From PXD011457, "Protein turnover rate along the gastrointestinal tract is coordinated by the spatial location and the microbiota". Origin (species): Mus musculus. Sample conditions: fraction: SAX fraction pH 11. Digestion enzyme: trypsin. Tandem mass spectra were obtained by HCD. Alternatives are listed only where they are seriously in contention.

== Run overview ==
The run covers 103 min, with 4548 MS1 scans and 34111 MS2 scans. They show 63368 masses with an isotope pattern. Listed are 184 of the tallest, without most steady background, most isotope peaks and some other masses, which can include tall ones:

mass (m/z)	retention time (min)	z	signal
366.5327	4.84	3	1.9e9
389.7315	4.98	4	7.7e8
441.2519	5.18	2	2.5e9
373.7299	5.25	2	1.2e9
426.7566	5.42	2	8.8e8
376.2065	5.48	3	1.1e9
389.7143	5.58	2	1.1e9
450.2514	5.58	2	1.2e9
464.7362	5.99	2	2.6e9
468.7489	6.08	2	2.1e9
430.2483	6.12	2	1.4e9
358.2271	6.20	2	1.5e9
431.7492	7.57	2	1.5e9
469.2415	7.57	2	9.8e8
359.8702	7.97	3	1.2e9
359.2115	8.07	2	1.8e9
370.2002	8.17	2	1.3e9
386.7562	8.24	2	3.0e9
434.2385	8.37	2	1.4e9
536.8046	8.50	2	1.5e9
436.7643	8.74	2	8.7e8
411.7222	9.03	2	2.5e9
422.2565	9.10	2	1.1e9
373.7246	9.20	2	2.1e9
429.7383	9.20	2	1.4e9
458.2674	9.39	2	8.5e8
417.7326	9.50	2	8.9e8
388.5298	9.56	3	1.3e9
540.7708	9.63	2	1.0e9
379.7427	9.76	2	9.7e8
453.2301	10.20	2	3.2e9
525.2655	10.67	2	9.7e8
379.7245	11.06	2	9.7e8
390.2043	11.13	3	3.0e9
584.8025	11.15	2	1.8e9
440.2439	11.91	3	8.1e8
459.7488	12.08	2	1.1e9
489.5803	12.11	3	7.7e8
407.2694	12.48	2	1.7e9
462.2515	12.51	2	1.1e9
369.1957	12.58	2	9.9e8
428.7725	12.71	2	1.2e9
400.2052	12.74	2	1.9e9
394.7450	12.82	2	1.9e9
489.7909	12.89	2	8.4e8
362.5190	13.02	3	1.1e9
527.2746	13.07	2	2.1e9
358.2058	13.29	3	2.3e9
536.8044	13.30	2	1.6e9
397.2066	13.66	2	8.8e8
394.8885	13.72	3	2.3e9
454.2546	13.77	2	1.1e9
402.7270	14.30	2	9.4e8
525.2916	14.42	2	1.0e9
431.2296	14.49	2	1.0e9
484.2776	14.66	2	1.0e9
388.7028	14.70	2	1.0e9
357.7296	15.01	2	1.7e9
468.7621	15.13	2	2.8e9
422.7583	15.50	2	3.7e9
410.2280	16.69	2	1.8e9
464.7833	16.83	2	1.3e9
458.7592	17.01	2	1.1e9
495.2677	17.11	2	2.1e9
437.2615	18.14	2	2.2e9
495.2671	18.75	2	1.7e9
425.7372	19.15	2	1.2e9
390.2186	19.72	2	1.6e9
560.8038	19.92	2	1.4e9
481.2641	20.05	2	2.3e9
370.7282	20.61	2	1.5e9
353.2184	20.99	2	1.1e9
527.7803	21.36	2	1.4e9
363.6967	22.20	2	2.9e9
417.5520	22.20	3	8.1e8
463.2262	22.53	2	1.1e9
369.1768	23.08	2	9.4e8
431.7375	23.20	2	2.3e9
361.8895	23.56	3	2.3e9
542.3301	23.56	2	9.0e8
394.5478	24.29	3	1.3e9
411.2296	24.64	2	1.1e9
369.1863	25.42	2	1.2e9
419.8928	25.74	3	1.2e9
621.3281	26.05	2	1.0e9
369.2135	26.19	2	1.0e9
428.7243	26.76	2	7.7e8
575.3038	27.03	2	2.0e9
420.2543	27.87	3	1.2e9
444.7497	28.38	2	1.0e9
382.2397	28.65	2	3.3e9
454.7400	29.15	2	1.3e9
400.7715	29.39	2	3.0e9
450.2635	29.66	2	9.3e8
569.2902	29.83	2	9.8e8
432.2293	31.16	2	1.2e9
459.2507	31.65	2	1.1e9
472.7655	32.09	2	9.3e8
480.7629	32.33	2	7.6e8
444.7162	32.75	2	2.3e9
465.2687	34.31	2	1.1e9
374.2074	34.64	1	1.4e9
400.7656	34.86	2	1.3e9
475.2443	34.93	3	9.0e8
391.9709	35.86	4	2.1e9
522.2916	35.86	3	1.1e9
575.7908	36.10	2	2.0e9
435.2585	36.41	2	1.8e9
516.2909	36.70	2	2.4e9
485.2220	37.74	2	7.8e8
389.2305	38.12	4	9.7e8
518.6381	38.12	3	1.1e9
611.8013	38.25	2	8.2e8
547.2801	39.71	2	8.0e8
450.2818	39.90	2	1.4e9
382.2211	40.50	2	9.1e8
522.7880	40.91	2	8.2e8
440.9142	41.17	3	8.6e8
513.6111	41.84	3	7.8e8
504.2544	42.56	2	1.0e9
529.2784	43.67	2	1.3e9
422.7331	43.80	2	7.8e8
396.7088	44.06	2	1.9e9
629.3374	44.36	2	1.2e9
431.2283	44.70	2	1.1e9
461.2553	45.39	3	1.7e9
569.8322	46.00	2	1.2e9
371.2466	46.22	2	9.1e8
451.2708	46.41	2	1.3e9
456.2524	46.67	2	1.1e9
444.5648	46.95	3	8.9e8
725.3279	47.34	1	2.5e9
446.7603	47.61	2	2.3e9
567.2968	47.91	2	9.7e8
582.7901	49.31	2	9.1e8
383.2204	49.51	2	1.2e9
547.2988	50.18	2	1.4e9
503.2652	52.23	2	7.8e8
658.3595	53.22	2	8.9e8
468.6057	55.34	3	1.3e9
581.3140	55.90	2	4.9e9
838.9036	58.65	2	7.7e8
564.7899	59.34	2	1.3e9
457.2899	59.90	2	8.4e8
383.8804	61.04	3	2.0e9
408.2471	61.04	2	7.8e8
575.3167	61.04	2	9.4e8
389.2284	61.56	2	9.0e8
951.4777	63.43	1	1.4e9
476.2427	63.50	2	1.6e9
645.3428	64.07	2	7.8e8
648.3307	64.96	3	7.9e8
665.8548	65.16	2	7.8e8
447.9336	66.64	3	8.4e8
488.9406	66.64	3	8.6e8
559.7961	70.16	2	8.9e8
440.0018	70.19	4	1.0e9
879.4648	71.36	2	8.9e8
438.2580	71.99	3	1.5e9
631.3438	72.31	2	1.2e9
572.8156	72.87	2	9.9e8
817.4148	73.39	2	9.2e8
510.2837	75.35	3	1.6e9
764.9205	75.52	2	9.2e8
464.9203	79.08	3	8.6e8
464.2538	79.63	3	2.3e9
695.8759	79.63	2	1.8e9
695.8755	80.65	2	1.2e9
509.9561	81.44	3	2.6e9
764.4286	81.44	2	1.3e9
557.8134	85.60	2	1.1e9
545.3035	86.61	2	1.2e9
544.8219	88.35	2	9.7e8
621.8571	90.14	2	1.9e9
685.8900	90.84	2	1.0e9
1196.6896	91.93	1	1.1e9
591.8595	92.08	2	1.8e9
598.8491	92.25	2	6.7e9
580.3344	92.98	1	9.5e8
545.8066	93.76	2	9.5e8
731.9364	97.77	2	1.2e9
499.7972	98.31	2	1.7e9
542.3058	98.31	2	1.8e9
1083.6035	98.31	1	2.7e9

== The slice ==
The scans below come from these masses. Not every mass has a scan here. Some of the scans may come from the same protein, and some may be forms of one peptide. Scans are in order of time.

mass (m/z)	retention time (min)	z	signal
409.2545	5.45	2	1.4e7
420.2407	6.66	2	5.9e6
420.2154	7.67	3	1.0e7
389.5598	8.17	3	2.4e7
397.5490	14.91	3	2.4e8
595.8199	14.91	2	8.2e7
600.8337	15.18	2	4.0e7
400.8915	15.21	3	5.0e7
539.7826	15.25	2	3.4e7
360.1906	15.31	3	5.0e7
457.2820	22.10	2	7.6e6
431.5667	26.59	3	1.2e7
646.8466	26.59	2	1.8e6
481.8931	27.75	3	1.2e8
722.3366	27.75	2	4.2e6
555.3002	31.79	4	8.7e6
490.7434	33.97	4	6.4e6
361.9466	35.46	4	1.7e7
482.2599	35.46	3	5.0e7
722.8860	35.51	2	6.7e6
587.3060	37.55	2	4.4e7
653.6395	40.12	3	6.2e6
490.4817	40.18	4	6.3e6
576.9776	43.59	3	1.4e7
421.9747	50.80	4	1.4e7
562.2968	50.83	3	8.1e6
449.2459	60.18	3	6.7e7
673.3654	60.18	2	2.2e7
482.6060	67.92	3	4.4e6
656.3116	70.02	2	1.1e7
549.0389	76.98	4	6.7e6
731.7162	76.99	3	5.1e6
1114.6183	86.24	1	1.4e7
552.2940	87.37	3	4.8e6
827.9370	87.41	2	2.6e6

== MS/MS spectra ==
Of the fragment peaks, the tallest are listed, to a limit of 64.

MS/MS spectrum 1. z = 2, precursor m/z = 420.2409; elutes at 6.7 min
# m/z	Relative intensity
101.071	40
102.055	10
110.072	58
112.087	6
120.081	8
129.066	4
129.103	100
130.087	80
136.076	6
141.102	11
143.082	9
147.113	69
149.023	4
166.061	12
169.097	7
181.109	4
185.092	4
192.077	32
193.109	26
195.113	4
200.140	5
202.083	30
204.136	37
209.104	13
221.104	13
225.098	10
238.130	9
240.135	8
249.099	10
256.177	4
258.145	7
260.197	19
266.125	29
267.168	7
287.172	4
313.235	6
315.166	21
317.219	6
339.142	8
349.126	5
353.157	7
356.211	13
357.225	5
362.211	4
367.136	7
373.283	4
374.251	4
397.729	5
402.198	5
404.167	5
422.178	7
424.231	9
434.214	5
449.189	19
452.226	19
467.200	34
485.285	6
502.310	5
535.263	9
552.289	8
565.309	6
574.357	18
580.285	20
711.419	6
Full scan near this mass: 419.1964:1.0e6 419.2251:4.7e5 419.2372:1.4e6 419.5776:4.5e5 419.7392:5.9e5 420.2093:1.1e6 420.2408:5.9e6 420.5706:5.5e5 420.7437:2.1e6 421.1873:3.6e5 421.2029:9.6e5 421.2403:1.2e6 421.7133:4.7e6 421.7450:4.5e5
Possible identities:
1. [Carbamidomethyl]-AHSNILK [high, 90%]
Protein: MICOS complex subunit Mic60 (Immt, Q8CAQ8)
Fragment matches: y1-H2O 129.103, y1-NH3 130.087, y1 147.113, immonium H 110.072, a1 101.071, b4 467.200, internal-SN 202.083, b2 266.125, internal-SNI 315.166, b5 580.285, y2 260.197, internal-HSNI 452.226, b4-H2O 449.189, y5 574.357, y6(2+) 356.211, b4-H2O(2+) 225.098, a2 238.130, a5 552.289, internal-HSN 339.142, b3 353.157, y6 711.419, b1 129.066, y3 373.283

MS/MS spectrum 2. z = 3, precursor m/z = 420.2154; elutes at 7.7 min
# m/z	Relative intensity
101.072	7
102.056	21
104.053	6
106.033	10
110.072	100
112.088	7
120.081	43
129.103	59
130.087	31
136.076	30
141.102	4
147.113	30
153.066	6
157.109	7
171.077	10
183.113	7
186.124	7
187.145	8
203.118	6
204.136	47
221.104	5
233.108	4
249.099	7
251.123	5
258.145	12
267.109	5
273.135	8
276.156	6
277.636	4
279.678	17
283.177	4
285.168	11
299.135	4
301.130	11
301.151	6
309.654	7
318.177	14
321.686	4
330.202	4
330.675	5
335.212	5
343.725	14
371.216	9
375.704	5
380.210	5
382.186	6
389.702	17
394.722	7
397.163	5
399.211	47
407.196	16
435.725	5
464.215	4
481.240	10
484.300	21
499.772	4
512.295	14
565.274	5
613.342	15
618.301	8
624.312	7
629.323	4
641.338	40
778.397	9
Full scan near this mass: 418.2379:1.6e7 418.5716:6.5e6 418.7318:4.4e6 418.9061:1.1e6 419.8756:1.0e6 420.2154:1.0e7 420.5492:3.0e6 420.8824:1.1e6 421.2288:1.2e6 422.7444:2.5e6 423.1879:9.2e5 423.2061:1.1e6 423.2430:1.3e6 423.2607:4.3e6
Possible identities:
1. RQNLEHYNGK [very high, 99%]
Protein: Sickle tail protein (Skt, A2AQ25)
Fragment matches: immonium H 110.072, y1-H2O 129.103, y2 204.136, b3 399.211, b5 641.338, y1-NH3 130.087, y1 147.113, immonium Y 136.076, immonium E 102.056, a4 484.300, b6(2+) 389.702, a5 613.342, b4 512.295, y3 318.177, b2 285.168, internal-HY 301.130, y4 481.240, b6 778.397, a3 371.216, y5 618.301, internal-HY-CO 273.135, b5-NH3 624.312, immonium Q 101.072, y5(2+) 309.654, y2-H2O 186.124, internal-EH-H2O 249.099, immonium R-NH3 112.088, y3-NH3 301.151, b3-NH3 382.186, internal-EH 267.109, y4-NH3 464.215

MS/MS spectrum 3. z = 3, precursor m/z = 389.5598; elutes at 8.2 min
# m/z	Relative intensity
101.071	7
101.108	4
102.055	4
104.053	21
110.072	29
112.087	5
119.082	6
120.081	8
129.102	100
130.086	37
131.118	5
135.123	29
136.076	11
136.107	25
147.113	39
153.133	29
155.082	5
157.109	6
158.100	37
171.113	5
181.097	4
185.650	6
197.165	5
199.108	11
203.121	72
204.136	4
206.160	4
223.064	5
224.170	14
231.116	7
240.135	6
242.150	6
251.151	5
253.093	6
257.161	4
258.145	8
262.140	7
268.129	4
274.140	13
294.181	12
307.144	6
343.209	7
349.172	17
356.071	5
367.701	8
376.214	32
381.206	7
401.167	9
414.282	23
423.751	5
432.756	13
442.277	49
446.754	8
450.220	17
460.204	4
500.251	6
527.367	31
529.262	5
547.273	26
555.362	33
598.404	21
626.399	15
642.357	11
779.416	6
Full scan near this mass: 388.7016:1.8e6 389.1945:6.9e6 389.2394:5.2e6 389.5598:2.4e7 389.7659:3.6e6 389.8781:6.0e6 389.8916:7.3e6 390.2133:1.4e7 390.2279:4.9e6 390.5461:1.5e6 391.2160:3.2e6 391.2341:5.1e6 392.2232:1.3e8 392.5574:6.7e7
Possible identities:
1. RKLEDHLQK [high, 90%]
Protein: Protein Hook homolog 2 (Hook2, Q7TMK6)
Fragment matches: y1-H2O 129.102, y1 147.113, y1-NH3 130.086, immonium H 110.072, b5 642.357, y2-NH3 258.145, b7(2+) 446.754, b6-H2O(2+) 381.206, immonium Q 101.071, b6 779.416, immonium R-NH3 112.087, y2-H2O 257.161, immonium E 102.055, immonium K 101.108

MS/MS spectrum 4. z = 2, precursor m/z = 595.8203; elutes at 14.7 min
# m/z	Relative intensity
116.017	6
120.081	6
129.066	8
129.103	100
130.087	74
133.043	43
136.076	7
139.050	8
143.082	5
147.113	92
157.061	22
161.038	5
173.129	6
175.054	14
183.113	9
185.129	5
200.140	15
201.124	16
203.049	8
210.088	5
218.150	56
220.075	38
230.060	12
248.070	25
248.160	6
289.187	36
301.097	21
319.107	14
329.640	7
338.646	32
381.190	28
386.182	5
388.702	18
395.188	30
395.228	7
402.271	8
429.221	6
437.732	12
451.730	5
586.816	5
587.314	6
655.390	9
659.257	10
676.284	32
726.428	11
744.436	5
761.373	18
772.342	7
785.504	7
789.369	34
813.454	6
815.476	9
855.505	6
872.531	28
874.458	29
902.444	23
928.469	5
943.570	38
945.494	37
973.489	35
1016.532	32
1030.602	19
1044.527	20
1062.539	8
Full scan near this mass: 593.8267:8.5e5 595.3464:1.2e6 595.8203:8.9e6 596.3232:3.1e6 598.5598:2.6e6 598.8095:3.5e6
Possible identities:
1. C[Carbamidomethyl]SASNRIIAAK [very high, 99%]
Protein: Small ribosomal subunit protein eS21 (Rps21, Q9CQR2)
Fragment matches: y1-H2O 129.103, y1 147.113, y1-NH3 130.087, y2 218.150, a1 133.043, y9 943.570, a2 220.075, a9 945.494, y3 289.187, b9 973.489, b7 789.369, b6 676.284, b6(2+) 338.646, a10 1016.532, b7(2+) 395.188, a8 874.458, y8 872.531, b2 248.070, b8 902.444, b3-H2O 301.097, b10 1044.527, y10 1030.602, a7 761.373, y2-NH3 201.124, y2-H2O 200.140, b3 319.107, b2-H2O 230.060, b6-NH3 659.257, y4 402.271, y7 785.504, b7-NH3 772.342, b6-H2O(2+) 329.640, y8-NH3 855.505, internal-ASNR 429.221, parent-H2O(2+) M+1 587.314, b8(2+) 451.730, internal-IA 185.129, b7-H2O(2+) 386.182, parent-H2O(2+) 586.816, internal-AA 143.082

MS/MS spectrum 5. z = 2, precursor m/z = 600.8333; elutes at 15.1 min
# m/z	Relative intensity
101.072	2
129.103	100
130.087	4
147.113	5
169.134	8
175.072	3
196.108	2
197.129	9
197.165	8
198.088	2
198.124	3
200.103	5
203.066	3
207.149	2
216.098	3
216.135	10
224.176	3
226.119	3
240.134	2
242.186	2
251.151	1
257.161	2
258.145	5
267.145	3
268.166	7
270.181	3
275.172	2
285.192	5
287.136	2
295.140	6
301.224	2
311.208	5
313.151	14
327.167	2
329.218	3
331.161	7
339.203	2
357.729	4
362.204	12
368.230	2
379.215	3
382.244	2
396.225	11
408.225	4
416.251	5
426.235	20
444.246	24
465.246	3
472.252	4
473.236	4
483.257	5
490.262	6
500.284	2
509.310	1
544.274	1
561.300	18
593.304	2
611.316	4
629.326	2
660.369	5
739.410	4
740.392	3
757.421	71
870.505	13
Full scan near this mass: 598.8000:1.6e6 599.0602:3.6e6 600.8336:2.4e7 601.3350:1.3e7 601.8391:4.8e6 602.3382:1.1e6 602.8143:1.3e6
Possible identities:
1. DSKLPVAQSQK [very high, 99%]
Protein: MICOS complex subunit Mic60 (Immt, Q8CAQ8)
Fragment matches: y1-H2O 129.103, y7 757.421, b4 444.246, b4-H2O 426.235, y5 561.300, b3-H2O 313.151, y8 870.505, y3 362.204, internal-PVAQ 396.225, internal-SK 216.135, internal-PV 197.129, internal-PV-CO 169.134, internal-PVA 268.166, b3 331.161, y4 490.262, y1 147.113, internal-SKL-H2O 311.208, a4 416.251, y6 660.369, internal-AQ 200.103, internal-PVAQS 483.257, y2-NH3 258.145, internal-PVAQSQ 611.316, y7-H2O 739.410, y1-NH3 130.087, y4-H2O 472.252, y4-NH3 473.236, y7-NH3 740.392, a2 175.072, internal-QS 216.098, internal-SK-H2O 198.124, y7(2+) 379.215, internal-SKL 329.218, b2 203.066, internal-AQS 287.136, internal-KL 242.186, y2-H2O 257.161, immonium Q 101.072, internal-QS-H2O 198.088, y2 275.172, y5-NH3 544.274

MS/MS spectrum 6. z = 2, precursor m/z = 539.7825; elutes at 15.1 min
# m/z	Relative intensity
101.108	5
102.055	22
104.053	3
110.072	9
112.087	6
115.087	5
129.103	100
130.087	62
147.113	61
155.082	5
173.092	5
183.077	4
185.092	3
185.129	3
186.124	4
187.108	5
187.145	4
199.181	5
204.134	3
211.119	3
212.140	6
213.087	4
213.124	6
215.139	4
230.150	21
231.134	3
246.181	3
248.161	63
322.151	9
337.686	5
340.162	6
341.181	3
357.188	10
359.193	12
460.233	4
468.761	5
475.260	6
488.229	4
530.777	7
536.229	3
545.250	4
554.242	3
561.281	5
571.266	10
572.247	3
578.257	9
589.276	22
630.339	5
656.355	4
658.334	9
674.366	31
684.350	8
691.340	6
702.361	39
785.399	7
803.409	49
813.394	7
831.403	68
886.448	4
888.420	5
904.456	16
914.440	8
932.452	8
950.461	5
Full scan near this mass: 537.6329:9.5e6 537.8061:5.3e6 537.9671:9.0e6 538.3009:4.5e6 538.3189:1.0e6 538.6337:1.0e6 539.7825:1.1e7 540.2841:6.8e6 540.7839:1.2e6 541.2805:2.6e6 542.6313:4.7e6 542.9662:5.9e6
Possible identities:
1. EARMTLETK [very high, 99%]
Protein: MICOS complex subunit Mic60 (Immt, Q8CAQ8)
Fragment matches: y1-H2O 129.103, b7 831.403, y2 248.161, y1-NH3 130.087, y1 147.113, a7 803.409, b6 702.361, a6 674.366, a1 102.055, b5 589.276, y2-H2O 230.150, a8 904.456, y3-H2O 359.193, b5-H2O 571.266, b3 357.188, b8-H2O 914.440, b6-H2O 684.350, b8 932.452, b7-H2O 813.394, parent-H2O(2+) 530.777, b3-NH3 340.162, y8(2+) 475.260, immonium R-NH3 112.087, a5 561.281, immonium K 101.108, a2 173.092, internal-TL 215.139, internal-TL-CO 187.145, b4 488.229, a4 460.233, b2-H2O 183.077, immonium M 104.053, y2-NH3 231.134, b5-NH3 572.247

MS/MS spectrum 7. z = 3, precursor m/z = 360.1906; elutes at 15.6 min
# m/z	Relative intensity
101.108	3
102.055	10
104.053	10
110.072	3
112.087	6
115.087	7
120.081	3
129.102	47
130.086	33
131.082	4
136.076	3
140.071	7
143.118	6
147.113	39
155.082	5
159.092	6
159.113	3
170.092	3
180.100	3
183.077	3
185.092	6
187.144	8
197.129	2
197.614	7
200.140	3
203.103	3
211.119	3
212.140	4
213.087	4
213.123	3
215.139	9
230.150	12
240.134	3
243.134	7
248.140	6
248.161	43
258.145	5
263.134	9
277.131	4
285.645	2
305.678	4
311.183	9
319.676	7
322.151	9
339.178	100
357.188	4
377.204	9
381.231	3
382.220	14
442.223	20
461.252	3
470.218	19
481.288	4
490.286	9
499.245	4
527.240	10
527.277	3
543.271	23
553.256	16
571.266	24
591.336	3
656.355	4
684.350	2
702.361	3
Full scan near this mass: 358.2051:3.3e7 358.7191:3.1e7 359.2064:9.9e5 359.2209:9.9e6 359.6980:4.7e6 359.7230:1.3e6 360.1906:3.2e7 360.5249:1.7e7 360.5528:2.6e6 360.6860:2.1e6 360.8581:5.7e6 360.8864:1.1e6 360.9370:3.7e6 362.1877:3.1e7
The same neutral mass as scan 6, at another charge and at about the same time. Shared peaks include that scan's b3, b6, y1 and y2.
Possible identities:
1. EARMTLETK [very high, 99%]
Protein: MICOS complex subunit Mic60 (Immt, Q8CAQ8)
Fragment matches: b3-H2O 339.178, y1-H2O 129.102, y2 248.161, y1 147.113, y1-NH3 130.086, b5-H2O 571.266, b4-H2O 470.218, y2-H2O 230.150, a1 102.055, immonium M 104.053, internal-TL 215.139, y4 490.286, y3 377.204, internal-TL-CO 187.144, internal-LE 243.134, immonium R-NH3 112.087, b3 357.188, b3-H2O(2+) 170.092, b2-H2O 183.077, y5 591.336, immonium K 101.108, y3-H2O(2+) 180.100, b6 702.361, internal-TL-H2O 197.129, b6-H2O 684.350

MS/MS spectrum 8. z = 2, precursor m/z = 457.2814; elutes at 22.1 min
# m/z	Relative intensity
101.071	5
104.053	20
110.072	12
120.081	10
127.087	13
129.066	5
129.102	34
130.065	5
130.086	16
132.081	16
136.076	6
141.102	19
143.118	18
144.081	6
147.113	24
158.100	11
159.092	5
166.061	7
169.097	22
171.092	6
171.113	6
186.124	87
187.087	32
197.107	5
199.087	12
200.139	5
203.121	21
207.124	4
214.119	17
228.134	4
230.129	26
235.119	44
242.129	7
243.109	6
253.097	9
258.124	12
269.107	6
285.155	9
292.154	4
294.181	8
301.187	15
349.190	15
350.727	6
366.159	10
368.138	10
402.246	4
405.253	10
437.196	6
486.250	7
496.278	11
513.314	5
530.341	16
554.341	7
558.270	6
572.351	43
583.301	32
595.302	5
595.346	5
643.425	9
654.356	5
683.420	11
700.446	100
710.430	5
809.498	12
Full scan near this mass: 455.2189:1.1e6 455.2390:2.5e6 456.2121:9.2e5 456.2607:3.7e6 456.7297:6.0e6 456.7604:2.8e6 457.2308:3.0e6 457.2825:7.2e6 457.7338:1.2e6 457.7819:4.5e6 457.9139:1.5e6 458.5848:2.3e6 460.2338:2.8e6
Possible identities:
1. NVGLNLRK [very high, 99%]
Protein: Protein-tyrosine kinase 2-beta (Ptk2b, Q9QVP9)
Fragment matches: y6 700.446, a2 186.124, y1-H2O 129.102, y1 147.113, b2 214.119, y4 530.341, y1-NH3 130.086, y6-NH3 683.420, y5 643.425, internal-GLN 285.155, y6(2+) 350.727, y4-NH3 513.314

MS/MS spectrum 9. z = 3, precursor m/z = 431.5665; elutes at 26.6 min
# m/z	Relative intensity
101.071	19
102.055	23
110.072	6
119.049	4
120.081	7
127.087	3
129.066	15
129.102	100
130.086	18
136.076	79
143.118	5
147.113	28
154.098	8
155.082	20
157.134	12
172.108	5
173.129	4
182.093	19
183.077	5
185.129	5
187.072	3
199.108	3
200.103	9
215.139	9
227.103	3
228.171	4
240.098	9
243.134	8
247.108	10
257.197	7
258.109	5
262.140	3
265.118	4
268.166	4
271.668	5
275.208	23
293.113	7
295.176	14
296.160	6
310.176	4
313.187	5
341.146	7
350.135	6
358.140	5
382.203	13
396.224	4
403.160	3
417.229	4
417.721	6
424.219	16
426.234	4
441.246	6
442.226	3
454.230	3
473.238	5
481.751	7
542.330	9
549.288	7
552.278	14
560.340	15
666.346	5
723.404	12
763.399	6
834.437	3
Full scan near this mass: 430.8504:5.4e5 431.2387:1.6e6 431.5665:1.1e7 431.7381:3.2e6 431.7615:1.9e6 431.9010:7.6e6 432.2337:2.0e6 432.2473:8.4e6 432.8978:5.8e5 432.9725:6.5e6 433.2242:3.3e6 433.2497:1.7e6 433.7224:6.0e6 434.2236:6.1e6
Possible identities:
1. QALEQYEGVKK [very high, 99%]
Protein: Switch-associated protein 70 (Swap70, Q6A028)
Fragment matches: y1-H2O 129.102, immonium Y 136.076, y1 147.113, y2 275.208, immonium E 102.055, a1 101.071, b2-H2O 182.093, y1-NH3 130.086, b4-H2O 424.219, y5 560.340, b3-H2O 295.176, b5-H2O 552.278, internal-AL-CO 157.134, y6 723.404, internal-EQ-H2O 240.098, b2 200.103, y5-H2O 542.330, internal-LE-CO 215.139, internal-LE 243.134, y2-H2O 257.197, y8-H2O(2+) 481.751, internal-YE 293.113, internal-YEG 350.135, b3-NH3 296.160, y7-NH3(2+) 417.721, b2-NH3 183.077, a2 172.108, y5-H2O(2+) 271.668, internal-EQ 258.109, b3 313.187, internal-AL 185.129, y7(2+) 426.234, internal-VK 228.171, y7-H2O(2+) 417.229, internal-YE-CO 265.118, y7-NH3 834.437, b4 442.226, internal-EG 187.072

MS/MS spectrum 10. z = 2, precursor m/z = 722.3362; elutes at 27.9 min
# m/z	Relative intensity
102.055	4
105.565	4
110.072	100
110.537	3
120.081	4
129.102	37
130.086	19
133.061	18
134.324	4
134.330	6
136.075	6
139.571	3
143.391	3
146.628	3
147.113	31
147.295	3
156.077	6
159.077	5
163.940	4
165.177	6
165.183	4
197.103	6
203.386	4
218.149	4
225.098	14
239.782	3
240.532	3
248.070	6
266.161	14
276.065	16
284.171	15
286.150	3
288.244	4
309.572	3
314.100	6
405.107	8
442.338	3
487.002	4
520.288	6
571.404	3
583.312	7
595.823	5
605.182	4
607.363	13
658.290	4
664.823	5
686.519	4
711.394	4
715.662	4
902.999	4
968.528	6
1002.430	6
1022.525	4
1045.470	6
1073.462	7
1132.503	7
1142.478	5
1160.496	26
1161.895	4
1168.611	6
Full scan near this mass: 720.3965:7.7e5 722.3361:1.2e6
Possible identities:
1. DC[Carbamidomethyl]EAEVRAAASHK [very high, 99%]
Protein: Serine/threonine-protein phosphatase 2A 65 kDa regulatory subunit A alpha isoform (Ppp2r1a, Q76MZ3)
Fragment matches: immonium H 110.072, y1-H2O 129.102, y1 147.113, b11 1160.496, y1-NH3 130.086, b2 276.065, y2 284.171, y2-H2O 266.161, internal-SH 225.098, b3 405.107, b10 1073.462, a11 1132.503, internal-SH-CO 197.103, y11 1168.611, y9 968.528, b9 1002.430, y10(2+) 520.288, a2 248.070, a10 1045.470, b11-H2O 1142.478, internal-AS 159.077, y12(2+) 664.823, b5 605.182, immonium E 102.055

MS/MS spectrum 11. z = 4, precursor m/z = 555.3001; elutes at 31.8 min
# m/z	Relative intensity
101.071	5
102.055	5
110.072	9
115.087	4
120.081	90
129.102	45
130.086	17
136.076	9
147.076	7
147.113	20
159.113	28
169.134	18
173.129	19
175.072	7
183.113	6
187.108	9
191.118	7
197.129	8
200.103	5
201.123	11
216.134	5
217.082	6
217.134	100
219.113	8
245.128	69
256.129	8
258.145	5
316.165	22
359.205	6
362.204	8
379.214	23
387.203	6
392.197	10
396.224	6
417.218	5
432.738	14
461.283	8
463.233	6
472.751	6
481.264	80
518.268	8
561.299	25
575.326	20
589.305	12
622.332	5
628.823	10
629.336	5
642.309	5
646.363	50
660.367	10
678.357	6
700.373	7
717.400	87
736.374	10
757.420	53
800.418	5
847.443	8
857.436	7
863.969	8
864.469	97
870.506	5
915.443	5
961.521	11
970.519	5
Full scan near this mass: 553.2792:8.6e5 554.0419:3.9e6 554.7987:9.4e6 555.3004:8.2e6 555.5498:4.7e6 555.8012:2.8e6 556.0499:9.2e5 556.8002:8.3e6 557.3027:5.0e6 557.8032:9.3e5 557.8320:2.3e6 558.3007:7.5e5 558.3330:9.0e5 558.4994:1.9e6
Possible identities:
1. ISSVSEVMKDSK[Carbamidomethyl]LPVAQSQK [very low, 10%]
2. ISSVSE[Carbamidomethyl]VMKDSKLPVAQSQK [very low, 10%]
3. [Carbamidomethyl]-ISSVSEVMKDSKLPVAQSQK [very low, 10%]
Same sequence; the site is what is uncertain.
Protein: MICOS complex subunit Mic60 (Immt, Q8CAQ8), if the peptide is right
Fragment matches (first sequence): y7 757.420, y1-H2O 129.102, y5 561.299, y7(2+) 379.214, y1 147.113, a2 173.129, y1-NH3 130.086, b2 201.123, y6 660.367, y3 362.204, y15-H2O(2+) 863.969, b2-H2O 183.113, internal-PVAQ 396.224, immonium E 102.055, y8 870.506, immonium Q 101.071, y2-NH3 258.145

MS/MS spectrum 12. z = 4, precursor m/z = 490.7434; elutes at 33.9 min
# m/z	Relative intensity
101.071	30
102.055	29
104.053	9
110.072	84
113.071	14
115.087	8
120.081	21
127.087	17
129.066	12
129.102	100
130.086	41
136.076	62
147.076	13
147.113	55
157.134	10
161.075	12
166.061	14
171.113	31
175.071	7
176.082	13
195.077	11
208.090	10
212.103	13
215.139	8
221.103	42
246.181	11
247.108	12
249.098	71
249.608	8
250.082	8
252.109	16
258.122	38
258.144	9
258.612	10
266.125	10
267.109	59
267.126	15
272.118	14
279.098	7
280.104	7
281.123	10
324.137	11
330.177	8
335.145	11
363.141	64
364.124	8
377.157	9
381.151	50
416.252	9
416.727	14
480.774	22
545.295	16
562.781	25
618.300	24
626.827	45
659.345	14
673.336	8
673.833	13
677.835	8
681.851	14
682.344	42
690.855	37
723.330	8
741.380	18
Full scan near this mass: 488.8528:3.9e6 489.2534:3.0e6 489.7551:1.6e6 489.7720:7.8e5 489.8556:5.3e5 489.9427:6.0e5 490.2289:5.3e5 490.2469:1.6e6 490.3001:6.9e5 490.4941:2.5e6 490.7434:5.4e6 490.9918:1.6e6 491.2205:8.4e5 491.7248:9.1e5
Possible identities:
1. EHNPTQYEERMRIQK isolated at M+1 [very high, 99%]
Protein: Integrin-linked kinase-associated serine/threonine phosphatase 2C (Ilkap, Q8R0F6)
Fragment matches: y1-H2O 129.102, immonium H 110.072, b2-H2O 249.098, b3-H2O 363.141, immonium Y 136.076, b2 267.109, y1 147.113, b3 381.151, y9(2+) 626.827, y10-NH3(2+) 682.344, y1-NH3 130.086, y10(2+) 690.855, immonium Q 101.071, a1 102.055, y7(2+) 480.774, y11(2+) 741.380, internal-HN 252.109, y8(2+) 545.295, y10-H2O(2+) 681.851, internal-NP 212.103, b5-H2O(2+) 281.123, y2-NH3 258.144, immonium M 104.053, y6(2+) 416.252, b3-NH3 364.124

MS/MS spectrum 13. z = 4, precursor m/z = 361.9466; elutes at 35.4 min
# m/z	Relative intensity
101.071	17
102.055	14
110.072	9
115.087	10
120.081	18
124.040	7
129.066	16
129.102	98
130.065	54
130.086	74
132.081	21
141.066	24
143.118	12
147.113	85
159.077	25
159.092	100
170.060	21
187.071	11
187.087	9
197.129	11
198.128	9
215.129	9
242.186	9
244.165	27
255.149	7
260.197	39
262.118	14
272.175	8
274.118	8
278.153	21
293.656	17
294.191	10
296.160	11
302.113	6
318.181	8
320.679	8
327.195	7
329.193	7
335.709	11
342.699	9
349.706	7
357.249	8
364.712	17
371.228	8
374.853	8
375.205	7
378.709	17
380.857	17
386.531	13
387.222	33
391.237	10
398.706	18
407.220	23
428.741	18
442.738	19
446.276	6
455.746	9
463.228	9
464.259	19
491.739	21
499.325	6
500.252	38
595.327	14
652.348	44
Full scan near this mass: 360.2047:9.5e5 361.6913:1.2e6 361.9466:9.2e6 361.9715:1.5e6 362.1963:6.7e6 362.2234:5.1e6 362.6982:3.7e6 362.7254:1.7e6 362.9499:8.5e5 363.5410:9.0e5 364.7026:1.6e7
Possible identities:
1. GESRRVAQDWLK [very high, 99%]
Protein: MICOS complex subunit Mic60 (Immt, Q8CAQ8)
Fragment matches: immonium W 159.092, y1-H2O 129.102, y1 147.113, y1-NH3 130.086, y2 260.197, b9(2+) 500.252, a2 159.077, b9-NH3(2+) 491.739, b8(2+) 442.738, b7(2+) 378.709, b5(2+) 293.656, immonium Q 101.071, immonium E 102.055, b2 187.071, y2-H2O 242.186, y3-NH3(2+) 215.129, y3 446.276

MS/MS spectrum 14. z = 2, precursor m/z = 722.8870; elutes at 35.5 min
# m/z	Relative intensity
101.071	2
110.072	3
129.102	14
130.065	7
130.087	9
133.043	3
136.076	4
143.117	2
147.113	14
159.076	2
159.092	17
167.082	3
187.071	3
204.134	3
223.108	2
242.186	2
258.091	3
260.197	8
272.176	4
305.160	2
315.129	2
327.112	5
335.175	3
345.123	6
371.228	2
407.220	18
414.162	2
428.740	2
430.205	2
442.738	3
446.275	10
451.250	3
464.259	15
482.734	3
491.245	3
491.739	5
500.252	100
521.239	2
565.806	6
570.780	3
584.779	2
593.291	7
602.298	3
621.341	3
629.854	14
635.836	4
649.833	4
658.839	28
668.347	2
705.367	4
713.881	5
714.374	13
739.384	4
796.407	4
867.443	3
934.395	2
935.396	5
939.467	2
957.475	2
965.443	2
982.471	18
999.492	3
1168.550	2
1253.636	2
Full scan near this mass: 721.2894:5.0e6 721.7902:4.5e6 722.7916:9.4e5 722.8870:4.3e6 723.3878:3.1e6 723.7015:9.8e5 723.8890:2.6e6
Same neutral mass as scan 13, in a different charge state and at about the same time. Shared peaks include that scan's b2, b8(2+), b9(2+), y1, y2 and y3.
Possible identities:
1. GESRRVAQDWLK [very high, 99%]
Protein: MICOS complex subunit Mic60 (Immt, Q8CAQ8)
Fragment matches: b9(2+) 500.252, b9-NH3 982.471, immonium W 159.092, y1 147.113, y10(2+) 629.854, y1-H2O 129.102, parent-NH3(2+) 714.374, y3 446.275, y1-NH3 130.087, y2 260.197, b10(2+) 593.291, parent-H2O(2+) 713.881, b9-NH3(2+) 491.739, b11(2+) 649.833, b7-NH3 739.384, b8-NH3 867.443, b9-H2O(2+) 491.245, b2 187.071, b9 999.492, y10-NH3(2+) 621.341, b8(2+) 442.738, b6-NH3 668.347, a2 159.076, immonium Q 101.071, internal-AQD 315.129, y2-H2O 242.186, b4 430.205, b10-NH3 1168.550, b10-NH3(2+) 584.779
Likely also present: C[Carbamidomethyl]PSYPGSGDGEMGK (2+), giving y2 204.134, b2 258.091, y3 335.175, b3 345.123, y5 521.239, y10 934.395

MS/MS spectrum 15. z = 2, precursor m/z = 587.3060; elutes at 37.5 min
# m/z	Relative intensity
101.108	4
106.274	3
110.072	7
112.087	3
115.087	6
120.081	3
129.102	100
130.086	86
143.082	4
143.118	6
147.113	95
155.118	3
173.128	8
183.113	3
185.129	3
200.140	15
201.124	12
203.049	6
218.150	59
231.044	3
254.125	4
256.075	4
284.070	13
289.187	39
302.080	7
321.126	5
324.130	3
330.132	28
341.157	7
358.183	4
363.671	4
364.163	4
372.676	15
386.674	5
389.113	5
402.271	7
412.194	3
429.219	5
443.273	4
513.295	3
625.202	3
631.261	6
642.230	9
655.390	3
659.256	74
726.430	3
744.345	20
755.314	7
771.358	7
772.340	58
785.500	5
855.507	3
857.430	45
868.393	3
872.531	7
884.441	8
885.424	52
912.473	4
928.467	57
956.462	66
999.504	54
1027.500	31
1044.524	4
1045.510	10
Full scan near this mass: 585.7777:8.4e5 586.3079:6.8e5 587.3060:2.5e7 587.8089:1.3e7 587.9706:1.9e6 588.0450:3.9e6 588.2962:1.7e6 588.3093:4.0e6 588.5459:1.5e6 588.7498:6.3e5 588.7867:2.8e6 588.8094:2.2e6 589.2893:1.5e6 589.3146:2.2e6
Against scan 4, the neutral mass is about 17.03 Da lighter. Shared peaks include scan 4's y1, y2, y3, y4, y7 and y8. Moved by the same mass, divided by the ion's charge: that scan's b2 to 231.044, b3 to 302.080, b6 to 659.256, b6(2+) to 330.132, b7 to 772.340.
Possible identities:
1. C[Pyro-carbamidomethyl]SASNRIIAAK [moderate, 70%]
Protein: Small ribosomal subunit protein eS21 (Rps21, Q9CQR2), if the peptide is right
Fragment matches: y1-H2O 129.102, y1 147.113, y1-NH3 130.086, b6 659.256, b9 956.462, y2 218.150, b7 772.340, a9 928.467, a10 999.504, b8 885.424, a8 857.430, y3 289.187, b10 1027.500, b6(2+) 330.132, a7 744.345, y2-H2O 200.140, b3-H2O 284.070, y2-NH3 201.124, b6-NH3 642.230, y4 402.271, y8 872.531, b3 302.080, b7-NH3 755.314, a2 203.049, a6 631.261, internal-AA-CO 115.087, b6-H2O(2+) 321.126, b7(2+) 386.674, internal-ASNR 429.219, b4 389.113, y7 785.500, internal-SNR 358.183, internal-AA 143.082, immonium K 101.108, b8-NH3 868.393, b2 231.044, y8-NH3 855.507, immonium R-NH3 112.087, internal-IA 185.129

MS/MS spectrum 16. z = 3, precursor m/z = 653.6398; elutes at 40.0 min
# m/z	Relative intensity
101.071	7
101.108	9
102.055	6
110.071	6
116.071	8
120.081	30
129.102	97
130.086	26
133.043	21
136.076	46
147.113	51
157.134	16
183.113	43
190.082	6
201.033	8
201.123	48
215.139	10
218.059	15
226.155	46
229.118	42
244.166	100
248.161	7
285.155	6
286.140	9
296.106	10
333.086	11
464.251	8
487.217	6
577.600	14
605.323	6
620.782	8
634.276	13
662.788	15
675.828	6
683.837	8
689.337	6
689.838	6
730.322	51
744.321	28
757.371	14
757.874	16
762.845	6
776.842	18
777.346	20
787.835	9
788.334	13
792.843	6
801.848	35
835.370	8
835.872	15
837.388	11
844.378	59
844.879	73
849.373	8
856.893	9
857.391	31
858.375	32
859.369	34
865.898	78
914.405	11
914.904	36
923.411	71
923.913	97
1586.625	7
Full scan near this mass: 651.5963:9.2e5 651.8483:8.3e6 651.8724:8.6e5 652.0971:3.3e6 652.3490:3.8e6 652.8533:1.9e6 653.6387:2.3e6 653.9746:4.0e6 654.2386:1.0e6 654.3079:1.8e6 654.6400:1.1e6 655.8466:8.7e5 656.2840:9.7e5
Possible identities:
1. LDGC[Carbamidomethyl]FSSSRERAEGYPK [very high, 99%]
Protein: Alpha-N-acetylgalactosaminidase (Naga, Q9QWR8)
Fragment matches: y2 244.166, y16(2+) M+1 923.913, y1-H2O 129.102, y15(2+) 865.898, y16(2+) 923.411, y1 147.113, a2 201.123, y2-H2O 226.155, immonium Y 136.076, b2 229.118, y16-NH3(2+) 914.904, b15(2+) 858.375, y15-NH3(2+) 857.391, immonium F 120.081, y1-NH3 130.086, immonium C(cam) 133.043, b14(2+) M+1 777.346, b14(2+) 776.842, y13(2+) M+1 757.874, internal-GC[Carbamidomethyl] 218.059, y13(2+) 757.371, y15(3+) 577.600, y16-H2O(2+) 914.405, y14(2+) 837.388, internal-DGC[Carbamidomethyl] 333.086, y15-H2O(2+) 856.893, b3 286.140, immonium K 101.108, y12(2+) 683.837, y4 464.251, b15-H2O(2+) 849.373, immonium E 102.055

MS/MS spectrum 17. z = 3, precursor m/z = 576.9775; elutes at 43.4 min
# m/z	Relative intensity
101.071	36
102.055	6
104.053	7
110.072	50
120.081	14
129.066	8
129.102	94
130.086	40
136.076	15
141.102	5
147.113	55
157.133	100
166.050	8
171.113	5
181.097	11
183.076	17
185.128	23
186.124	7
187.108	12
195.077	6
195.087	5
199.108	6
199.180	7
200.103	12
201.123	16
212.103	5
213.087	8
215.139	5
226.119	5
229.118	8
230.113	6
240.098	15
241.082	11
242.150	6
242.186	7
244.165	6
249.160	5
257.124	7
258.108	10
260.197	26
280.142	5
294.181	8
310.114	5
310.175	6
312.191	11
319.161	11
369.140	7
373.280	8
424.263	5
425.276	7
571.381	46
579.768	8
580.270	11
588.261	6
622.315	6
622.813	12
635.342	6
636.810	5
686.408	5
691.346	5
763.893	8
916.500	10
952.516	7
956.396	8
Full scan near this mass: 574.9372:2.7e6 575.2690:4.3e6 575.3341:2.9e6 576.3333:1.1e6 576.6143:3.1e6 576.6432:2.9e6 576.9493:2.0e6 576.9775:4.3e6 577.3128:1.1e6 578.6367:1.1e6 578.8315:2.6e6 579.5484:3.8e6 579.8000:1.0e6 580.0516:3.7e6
Possible identities:
1. ALQEQGGKTEDPTLLK isolated at M+1 [high, 90%]
Protein: Protein Hook homolog 2 (Hook2, Q7TMK6)
Fragment matches: a2 157.133, y1-H2O 129.102, y1 147.113, y5 571.381, y1-NH3 130.086, immonium Q 101.071, y2 260.197, b2 185.128, internal-PTL 312.191, y8 916.500, internal-PTL-H2O 294.181, y3 373.280, y14-NH3(2+) 763.893, y2-H2O 242.186, internal-PTLL 425.276, y12-NH3(2+) 635.342, immonium E 102.055, y6 686.408

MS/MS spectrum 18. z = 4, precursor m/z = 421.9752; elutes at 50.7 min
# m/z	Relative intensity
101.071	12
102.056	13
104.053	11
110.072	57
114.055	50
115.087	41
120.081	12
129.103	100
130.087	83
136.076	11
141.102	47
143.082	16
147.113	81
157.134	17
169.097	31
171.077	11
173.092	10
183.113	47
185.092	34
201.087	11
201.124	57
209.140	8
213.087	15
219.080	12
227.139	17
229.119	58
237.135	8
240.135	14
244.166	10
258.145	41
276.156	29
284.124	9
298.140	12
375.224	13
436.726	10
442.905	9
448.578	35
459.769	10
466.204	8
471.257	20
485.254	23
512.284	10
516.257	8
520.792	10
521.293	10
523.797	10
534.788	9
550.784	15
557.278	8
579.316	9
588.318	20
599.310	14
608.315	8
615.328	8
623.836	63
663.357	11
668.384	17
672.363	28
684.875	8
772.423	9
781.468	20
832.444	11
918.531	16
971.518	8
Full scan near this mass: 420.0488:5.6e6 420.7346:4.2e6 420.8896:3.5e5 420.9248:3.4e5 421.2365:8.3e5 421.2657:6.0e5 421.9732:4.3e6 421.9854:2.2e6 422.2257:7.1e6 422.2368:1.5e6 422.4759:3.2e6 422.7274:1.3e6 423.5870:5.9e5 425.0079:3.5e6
Possible identities:
1. [Acetyl]-ALDPAEQHLRHVEK [very high, 99%]
Protein: COX assembly mitochondrial protein homolog (Cmc1, Q9CPZ8)
Fragment matches: y1-H2O 129.103, y1-NH3 130.087, y1 147.113, y10(2+) 623.836, internal-LD 229.119, immonium H 110.072, internal-LD-CO 201.124, b1 114.055, internal-PA-CO 141.102, y2-H2O 258.145, y11(3+) 448.578, internal-DP-CO 185.092, internal-PA 169.097, y2 276.156, y11(2+) 672.363, y6 781.468, y9(2+) 588.318, y5 668.384, b2 227.139, y7 918.531, internal-DP 213.087, immonium E 102.056, y3 375.224, immonium Q 101.071, internal-PAE 298.140, y11-H2O(2+) 663.357, internal-AE 201.087, y8(2+) 523.797, y4 512.284, y7(2+) 459.769, internal-AE-CO 173.092, y9-H2O(2+) 579.316, internal-DPA 284.124, y10-NH3(2+) 615.328, internal-HV-CO 209.140, internal-HV 237.135, internal-AEQH 466.204

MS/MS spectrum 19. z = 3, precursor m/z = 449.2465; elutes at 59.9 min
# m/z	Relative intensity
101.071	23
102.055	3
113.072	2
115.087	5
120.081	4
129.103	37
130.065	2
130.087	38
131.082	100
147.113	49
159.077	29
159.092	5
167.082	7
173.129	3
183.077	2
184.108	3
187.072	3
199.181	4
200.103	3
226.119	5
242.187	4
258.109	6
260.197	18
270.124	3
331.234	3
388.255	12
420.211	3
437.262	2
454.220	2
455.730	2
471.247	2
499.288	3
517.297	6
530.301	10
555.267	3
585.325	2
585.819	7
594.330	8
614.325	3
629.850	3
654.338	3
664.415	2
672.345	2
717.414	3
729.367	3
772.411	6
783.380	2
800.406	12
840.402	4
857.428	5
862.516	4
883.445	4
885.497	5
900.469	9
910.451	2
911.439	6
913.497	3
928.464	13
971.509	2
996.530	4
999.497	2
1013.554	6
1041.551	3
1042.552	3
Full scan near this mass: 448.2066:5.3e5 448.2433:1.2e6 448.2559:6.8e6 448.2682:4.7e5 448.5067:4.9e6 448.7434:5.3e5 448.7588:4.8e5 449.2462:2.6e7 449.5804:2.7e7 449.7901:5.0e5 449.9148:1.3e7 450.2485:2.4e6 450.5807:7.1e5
Possible identities:
1. SAQWRTVEGALK [very high, 99%]
Protein: MICOS complex subunit Mic60 (Immt, Q8CAQ8)
Fragment matches: a2 131.082, y1 147.113, y1-NH3 130.087, y1-H2O 129.103, b2 159.077, immonium Q 101.071, y2 260.197, y4 388.255, y9(2+) 530.301, y10(2+) 594.330, y10-NH3(2+) 585.819, y5 517.297, internal-EGA 258.109, immonium W 159.092, y2-H2O 242.187, y11(2+) 629.850, internal-AQ 200.103, y3 331.234, y5-H2O 499.288, immonium E 102.055, internal-EG 187.072, y7 717.414, internal-QWR 471.247, y8(2+) 437.262, y10-H2O(2+) 585.325

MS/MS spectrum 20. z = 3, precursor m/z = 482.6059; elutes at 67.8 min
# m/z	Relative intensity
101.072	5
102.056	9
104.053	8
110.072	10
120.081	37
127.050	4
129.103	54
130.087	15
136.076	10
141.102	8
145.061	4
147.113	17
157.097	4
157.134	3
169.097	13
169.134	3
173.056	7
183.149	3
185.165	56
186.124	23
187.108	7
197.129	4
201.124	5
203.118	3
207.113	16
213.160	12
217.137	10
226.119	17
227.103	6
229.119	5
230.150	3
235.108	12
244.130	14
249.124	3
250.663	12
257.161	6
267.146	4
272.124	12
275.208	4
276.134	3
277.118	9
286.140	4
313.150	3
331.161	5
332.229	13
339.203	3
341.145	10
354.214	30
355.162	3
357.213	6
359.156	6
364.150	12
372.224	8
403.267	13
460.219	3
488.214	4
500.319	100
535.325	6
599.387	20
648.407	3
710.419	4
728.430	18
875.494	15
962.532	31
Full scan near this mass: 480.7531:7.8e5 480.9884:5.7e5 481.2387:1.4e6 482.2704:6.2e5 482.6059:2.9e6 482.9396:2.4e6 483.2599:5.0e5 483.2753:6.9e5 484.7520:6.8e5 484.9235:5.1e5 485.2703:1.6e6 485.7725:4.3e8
Possible identities:
1. VLN[Deamidated]GVSFEVPAGKK [high, 95%]
Protein: Iron-sulfur clusters transporter ABCB7, mitochondrial (Abcb7, Q61102)
Fragment matches: y5 500.319, a2 185.165, y1-H2O 129.103, immonium F 120.081, y9 962.532, internal-PAGK 354.214, internal-GK 186.124, y6 599.387, y7 728.430, internal-PAG 226.119, y1 147.113, internal-SF-CO 207.113, y8 875.494, y1-NH3 130.087, internal-GVS 244.130, internal-PA 169.097, y3 332.229, y4 403.267, y5(2+) 250.663, internal-SFE 364.150, internal-SF 235.108, internal-N[Deamidated]GV 272.124, b2 213.160, immonium E 102.056, internal-FE 277.118, internal-PA-CO 141.102, internal-N[Deamidated]G 173.056, internal-VS 187.108, internal-AGK 257.161, internal-N[Deamidated]GVS 359.156, internal-LN[Deamidated]-CO 201.124, internal-LN[Deamidated] 229.119, y2 275.208, internal-GV 157.097, internal-LN[Deamidated]G 286.140, y7-H2O 710.419, internal-N[Deamidated]G-CO 145.061, internal-VP 197.129, internal-VP-CO 169.134, internal-FE-CO 249.124

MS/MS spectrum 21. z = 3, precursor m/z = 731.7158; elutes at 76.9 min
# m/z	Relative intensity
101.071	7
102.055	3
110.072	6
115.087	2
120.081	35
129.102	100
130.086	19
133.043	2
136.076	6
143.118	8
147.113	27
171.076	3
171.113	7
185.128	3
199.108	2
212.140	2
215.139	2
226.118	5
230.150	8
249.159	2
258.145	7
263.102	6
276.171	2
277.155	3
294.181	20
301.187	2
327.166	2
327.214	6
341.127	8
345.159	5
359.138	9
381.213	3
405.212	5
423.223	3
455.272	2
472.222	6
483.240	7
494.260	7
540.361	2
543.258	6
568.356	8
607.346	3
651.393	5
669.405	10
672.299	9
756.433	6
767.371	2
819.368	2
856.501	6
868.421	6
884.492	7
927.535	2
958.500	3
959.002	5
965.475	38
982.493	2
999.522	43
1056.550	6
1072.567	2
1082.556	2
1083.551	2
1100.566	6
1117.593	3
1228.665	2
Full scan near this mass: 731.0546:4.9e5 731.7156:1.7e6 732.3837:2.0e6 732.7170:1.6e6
Possible identities:
1. GIRQLTSQDTKPTC[Carbamidomethyl]LAEFK [very high, 99%]
Protein: Protein-tyrosine kinase 2-beta (Ptk2b, Q9QVP9)
Fragment matches: y1-H2O 129.102, b9 999.522, y8 965.475, immonium F 120.081, y1 147.113, y2 294.181, y1-NH3 130.086, b6 669.405, internal-PTC[Carbamidomethyl]LAE 672.299, internal-PTC[Carbamidomethyl] 359.138, internal-PTC[Carbamidomethyl]-H2O 341.127, a2 143.118, b5 568.356, internal-TK 230.150, b2 171.113, immonium Q 101.071, y8(2+) 483.240, y4 494.260, b8 884.492, b10 1100.566, b3 327.214, internal-PTC[Carbamidomethyl]LA 543.258, b7 756.433, y7 868.421, a8 856.501, internal-PTC[Carbamidomethyl]L 472.222, y3-H2O 405.212, b6-H2O 651.393, internal-C[Carbamidomethyl]LA 345.159, internal-LA 185.128, y5 607.346, y3 423.223, immonium E 102.055, y2-NH3 277.155, b5-NH3(2+) 276.171, immonium C(cam) 133.043, internal-TK-H2O 212.140, b11 1228.665, b10-NH3 1083.551, b4 455.272, b9-NH3 982.493, a5 540.361, internal-PT 199.108, internal-LT 215.139, b10-H2O 1082.556, a10 1072.567, y6 767.371

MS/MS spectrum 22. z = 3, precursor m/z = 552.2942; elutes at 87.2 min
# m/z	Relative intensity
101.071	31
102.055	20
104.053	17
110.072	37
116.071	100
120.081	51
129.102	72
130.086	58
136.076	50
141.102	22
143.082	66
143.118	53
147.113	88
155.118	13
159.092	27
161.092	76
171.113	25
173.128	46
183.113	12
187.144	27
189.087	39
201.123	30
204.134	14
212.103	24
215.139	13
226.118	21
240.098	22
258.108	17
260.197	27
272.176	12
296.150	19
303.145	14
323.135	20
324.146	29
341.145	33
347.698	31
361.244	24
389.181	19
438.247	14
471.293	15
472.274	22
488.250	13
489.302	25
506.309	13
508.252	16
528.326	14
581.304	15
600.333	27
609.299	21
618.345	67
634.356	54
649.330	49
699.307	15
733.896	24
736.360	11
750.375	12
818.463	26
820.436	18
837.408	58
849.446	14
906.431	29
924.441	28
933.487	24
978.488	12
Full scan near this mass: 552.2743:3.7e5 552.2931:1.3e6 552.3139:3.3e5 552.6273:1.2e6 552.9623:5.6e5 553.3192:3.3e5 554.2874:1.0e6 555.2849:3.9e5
Possible identities:
1. STYRTLDSLEQTIK [very high, 99%]
Protein: Sickle tail protein (Skt, A2AQ25)
Fragment matches: y1 147.113, a2 161.092, y1-H2O 129.102, y5 618.345, y1-NH3 130.086, b7 837.408, immonium Y 136.076, b2 189.087, immonium Q 101.071, b8-H2O 906.431, b8 924.441, y2 260.197, y5-H2O 600.333, y7 818.463, y4 489.302, y12(2+) 733.896, y3 361.244, y8 933.487, y4-NH3 472.274, b5 609.299, immonium E 102.055, b5-H2O(2+) 296.150, b4 508.252, y4-H2O 471.293, a5 581.304

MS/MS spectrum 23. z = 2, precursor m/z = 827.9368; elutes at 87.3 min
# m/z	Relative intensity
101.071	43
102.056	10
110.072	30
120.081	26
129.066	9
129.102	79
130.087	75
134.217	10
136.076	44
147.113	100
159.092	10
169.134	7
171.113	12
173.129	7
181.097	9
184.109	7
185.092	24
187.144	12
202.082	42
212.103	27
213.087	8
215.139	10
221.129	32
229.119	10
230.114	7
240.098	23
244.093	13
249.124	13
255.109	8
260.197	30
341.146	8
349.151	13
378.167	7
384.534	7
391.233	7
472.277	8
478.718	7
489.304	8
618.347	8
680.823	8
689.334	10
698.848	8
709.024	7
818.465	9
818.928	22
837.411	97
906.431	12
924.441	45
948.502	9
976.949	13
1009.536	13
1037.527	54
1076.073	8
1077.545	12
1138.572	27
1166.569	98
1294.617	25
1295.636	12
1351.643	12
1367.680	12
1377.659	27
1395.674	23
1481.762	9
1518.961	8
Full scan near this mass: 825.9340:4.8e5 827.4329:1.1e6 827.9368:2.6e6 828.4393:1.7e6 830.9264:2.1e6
The same neutral mass as scan 22, in a different charge state and at about the same time. Recurring here: scan 22's b7, b8, y1, y2, y4, y5 and y7.
Possible identities:
1. STYRTLDSLEQTIK [very high, 99%]
Protein: Sickle tail protein (Skt, A2AQ25)
Fragment matches: y1 147.113, b10 1166.569, b7 837.411, y1-H2O 129.102, y1-NH3 130.087, b9 1037.527, b8 924.441, immonium Y 136.076, immonium Q 101.071, y2 260.197, b12-H2O 1377.659, a10 1138.572, internal-QT-H2O 212.103, b11 1294.617, b12 1395.674, parent-H2O(2+) 818.928, a9 1009.536, internal-TL-CO 187.144, a12 1367.680, b8-H2O 906.431, internal-TL 215.139, b12-H2O(2+) 689.334, immonium E 102.056, internal-LD 229.119, y7 818.465, y5 618.347, y4-NH3 472.277, y4 489.304, internal-QT 230.114

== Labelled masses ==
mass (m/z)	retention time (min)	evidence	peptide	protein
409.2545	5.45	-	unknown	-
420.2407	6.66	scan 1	[Carbamidomethyl]-AHSNILK	Immt
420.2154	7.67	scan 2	RQNLEHYNGK	Skt
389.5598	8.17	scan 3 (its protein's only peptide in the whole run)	RKLEDHLQK	Hook2 (rests on one peptide)
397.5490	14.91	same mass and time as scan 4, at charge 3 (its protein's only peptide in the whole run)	C[Carbamidomethyl]SASNRIIAAK	Rps21 (rests on one peptide)
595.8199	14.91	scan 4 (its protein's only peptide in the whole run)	C[Carbamidomethyl]SASNRIIAAK	Rps21 (rests on one peptide)
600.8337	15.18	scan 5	DSKLPVAQSQK	Immt
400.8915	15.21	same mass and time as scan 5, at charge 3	DSKLPVAQSQK	Immt
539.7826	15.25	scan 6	EARMTLETK	Immt
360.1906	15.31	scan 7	EARMTLETK	Immt
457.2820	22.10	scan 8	NVGLNLRK	Ptk2b
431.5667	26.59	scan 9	QALEQYEGVKK	Swap70
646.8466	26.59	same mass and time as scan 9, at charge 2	QALEQYEGVKK	Swap70
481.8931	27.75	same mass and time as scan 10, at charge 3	DC[Carbamidomethyl]EAEVRAAASHK	Ppp2r1a
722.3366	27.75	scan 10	DC[Carbamidomethyl]EAEVRAAASHK	Ppp2r1a
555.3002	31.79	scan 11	ISSVSEVMKDSK[Carbamidomethyl]LPVAQSQK (only a guess)	Immt, if the peptide is right
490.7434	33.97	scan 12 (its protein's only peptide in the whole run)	EHNPTQYEERMRIQK isolated at M+1	Ilkap (rests on one peptide)
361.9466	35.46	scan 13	GESRRVAQDWLK	Immt
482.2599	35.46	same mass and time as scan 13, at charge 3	GESRRVAQDWLK	Immt
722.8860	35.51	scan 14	GESRRVAQDWLK	Immt
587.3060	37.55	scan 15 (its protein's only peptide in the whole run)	C[Pyro-carbamidomethyl]SASNRIIAAK (uncertain)	Rps21, if the peptide is right (rests on one peptide)
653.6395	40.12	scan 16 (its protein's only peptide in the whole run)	LDGC[Carbamidomethyl]FSSSRERAEGYPK	Naga (rests on one peptide)
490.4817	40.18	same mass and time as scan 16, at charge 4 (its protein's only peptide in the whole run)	LDGC[Carbamidomethyl]FSSSRERAEGYPK	Naga (rests on one peptide)
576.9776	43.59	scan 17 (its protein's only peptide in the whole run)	ALQEQGGKTEDPTLLK isolated at M+1	Hook2 (rests on one peptide)
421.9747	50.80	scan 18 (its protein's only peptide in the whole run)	[Acetyl]-ALDPAEQHLRHVEK	Cmc1 (rests on one peptide)
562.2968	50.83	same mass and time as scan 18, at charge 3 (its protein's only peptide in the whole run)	[Acetyl]-ALDPAEQHLRHVEK	Cmc1 (rests on one peptide)
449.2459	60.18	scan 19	SAQWRTVEGALK	Immt
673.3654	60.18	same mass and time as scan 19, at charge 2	SAQWRTVEGALK	Immt
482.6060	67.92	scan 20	VLN[Deamidated]GVSFEVPAGKK	Abcb7
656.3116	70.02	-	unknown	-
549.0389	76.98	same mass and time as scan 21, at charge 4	GIRQLTSQDTKPTC[Carbamidomethyl]LAEFK	Ptk2b
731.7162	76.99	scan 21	GIRQLTSQDTKPTC[Carbamidomethyl]LAEFK	Ptk2b
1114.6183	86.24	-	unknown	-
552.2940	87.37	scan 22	STYRTLDSLEQTIK	Skt
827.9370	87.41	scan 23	STYRTLDSLEQTIK	Skt

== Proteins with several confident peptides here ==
- Scans 1, 5, 6, 7, 13, 14 and 19: 5 peptides of MICOS complex subunit Mic60 (Immt, Q8CAQ8). These scans cover residues 120-130, 250-256, 270-281 and 714-734 of its 757 residues. Scan 11 may belong here too.
- Scans 2, 22 and 23: 2 peptides of Sickle tail protein (Skt, A2AQ25). These scans cover residues 981-990 and 1663-1676 of its 1946 residues.
- Scans 3 and 17: 2 peptides of Protein Hook homolog 2 (Hook2, Q7TMK6). These scans cover residues 523-547 of its 716 residues.
- Scans 8 and 21: 2 peptides of Protein-tyrosine kinase 2-beta (Ptk2b, Q9QVP9). These scans cover residues 285-303 and 912-919 of its 1009 residues.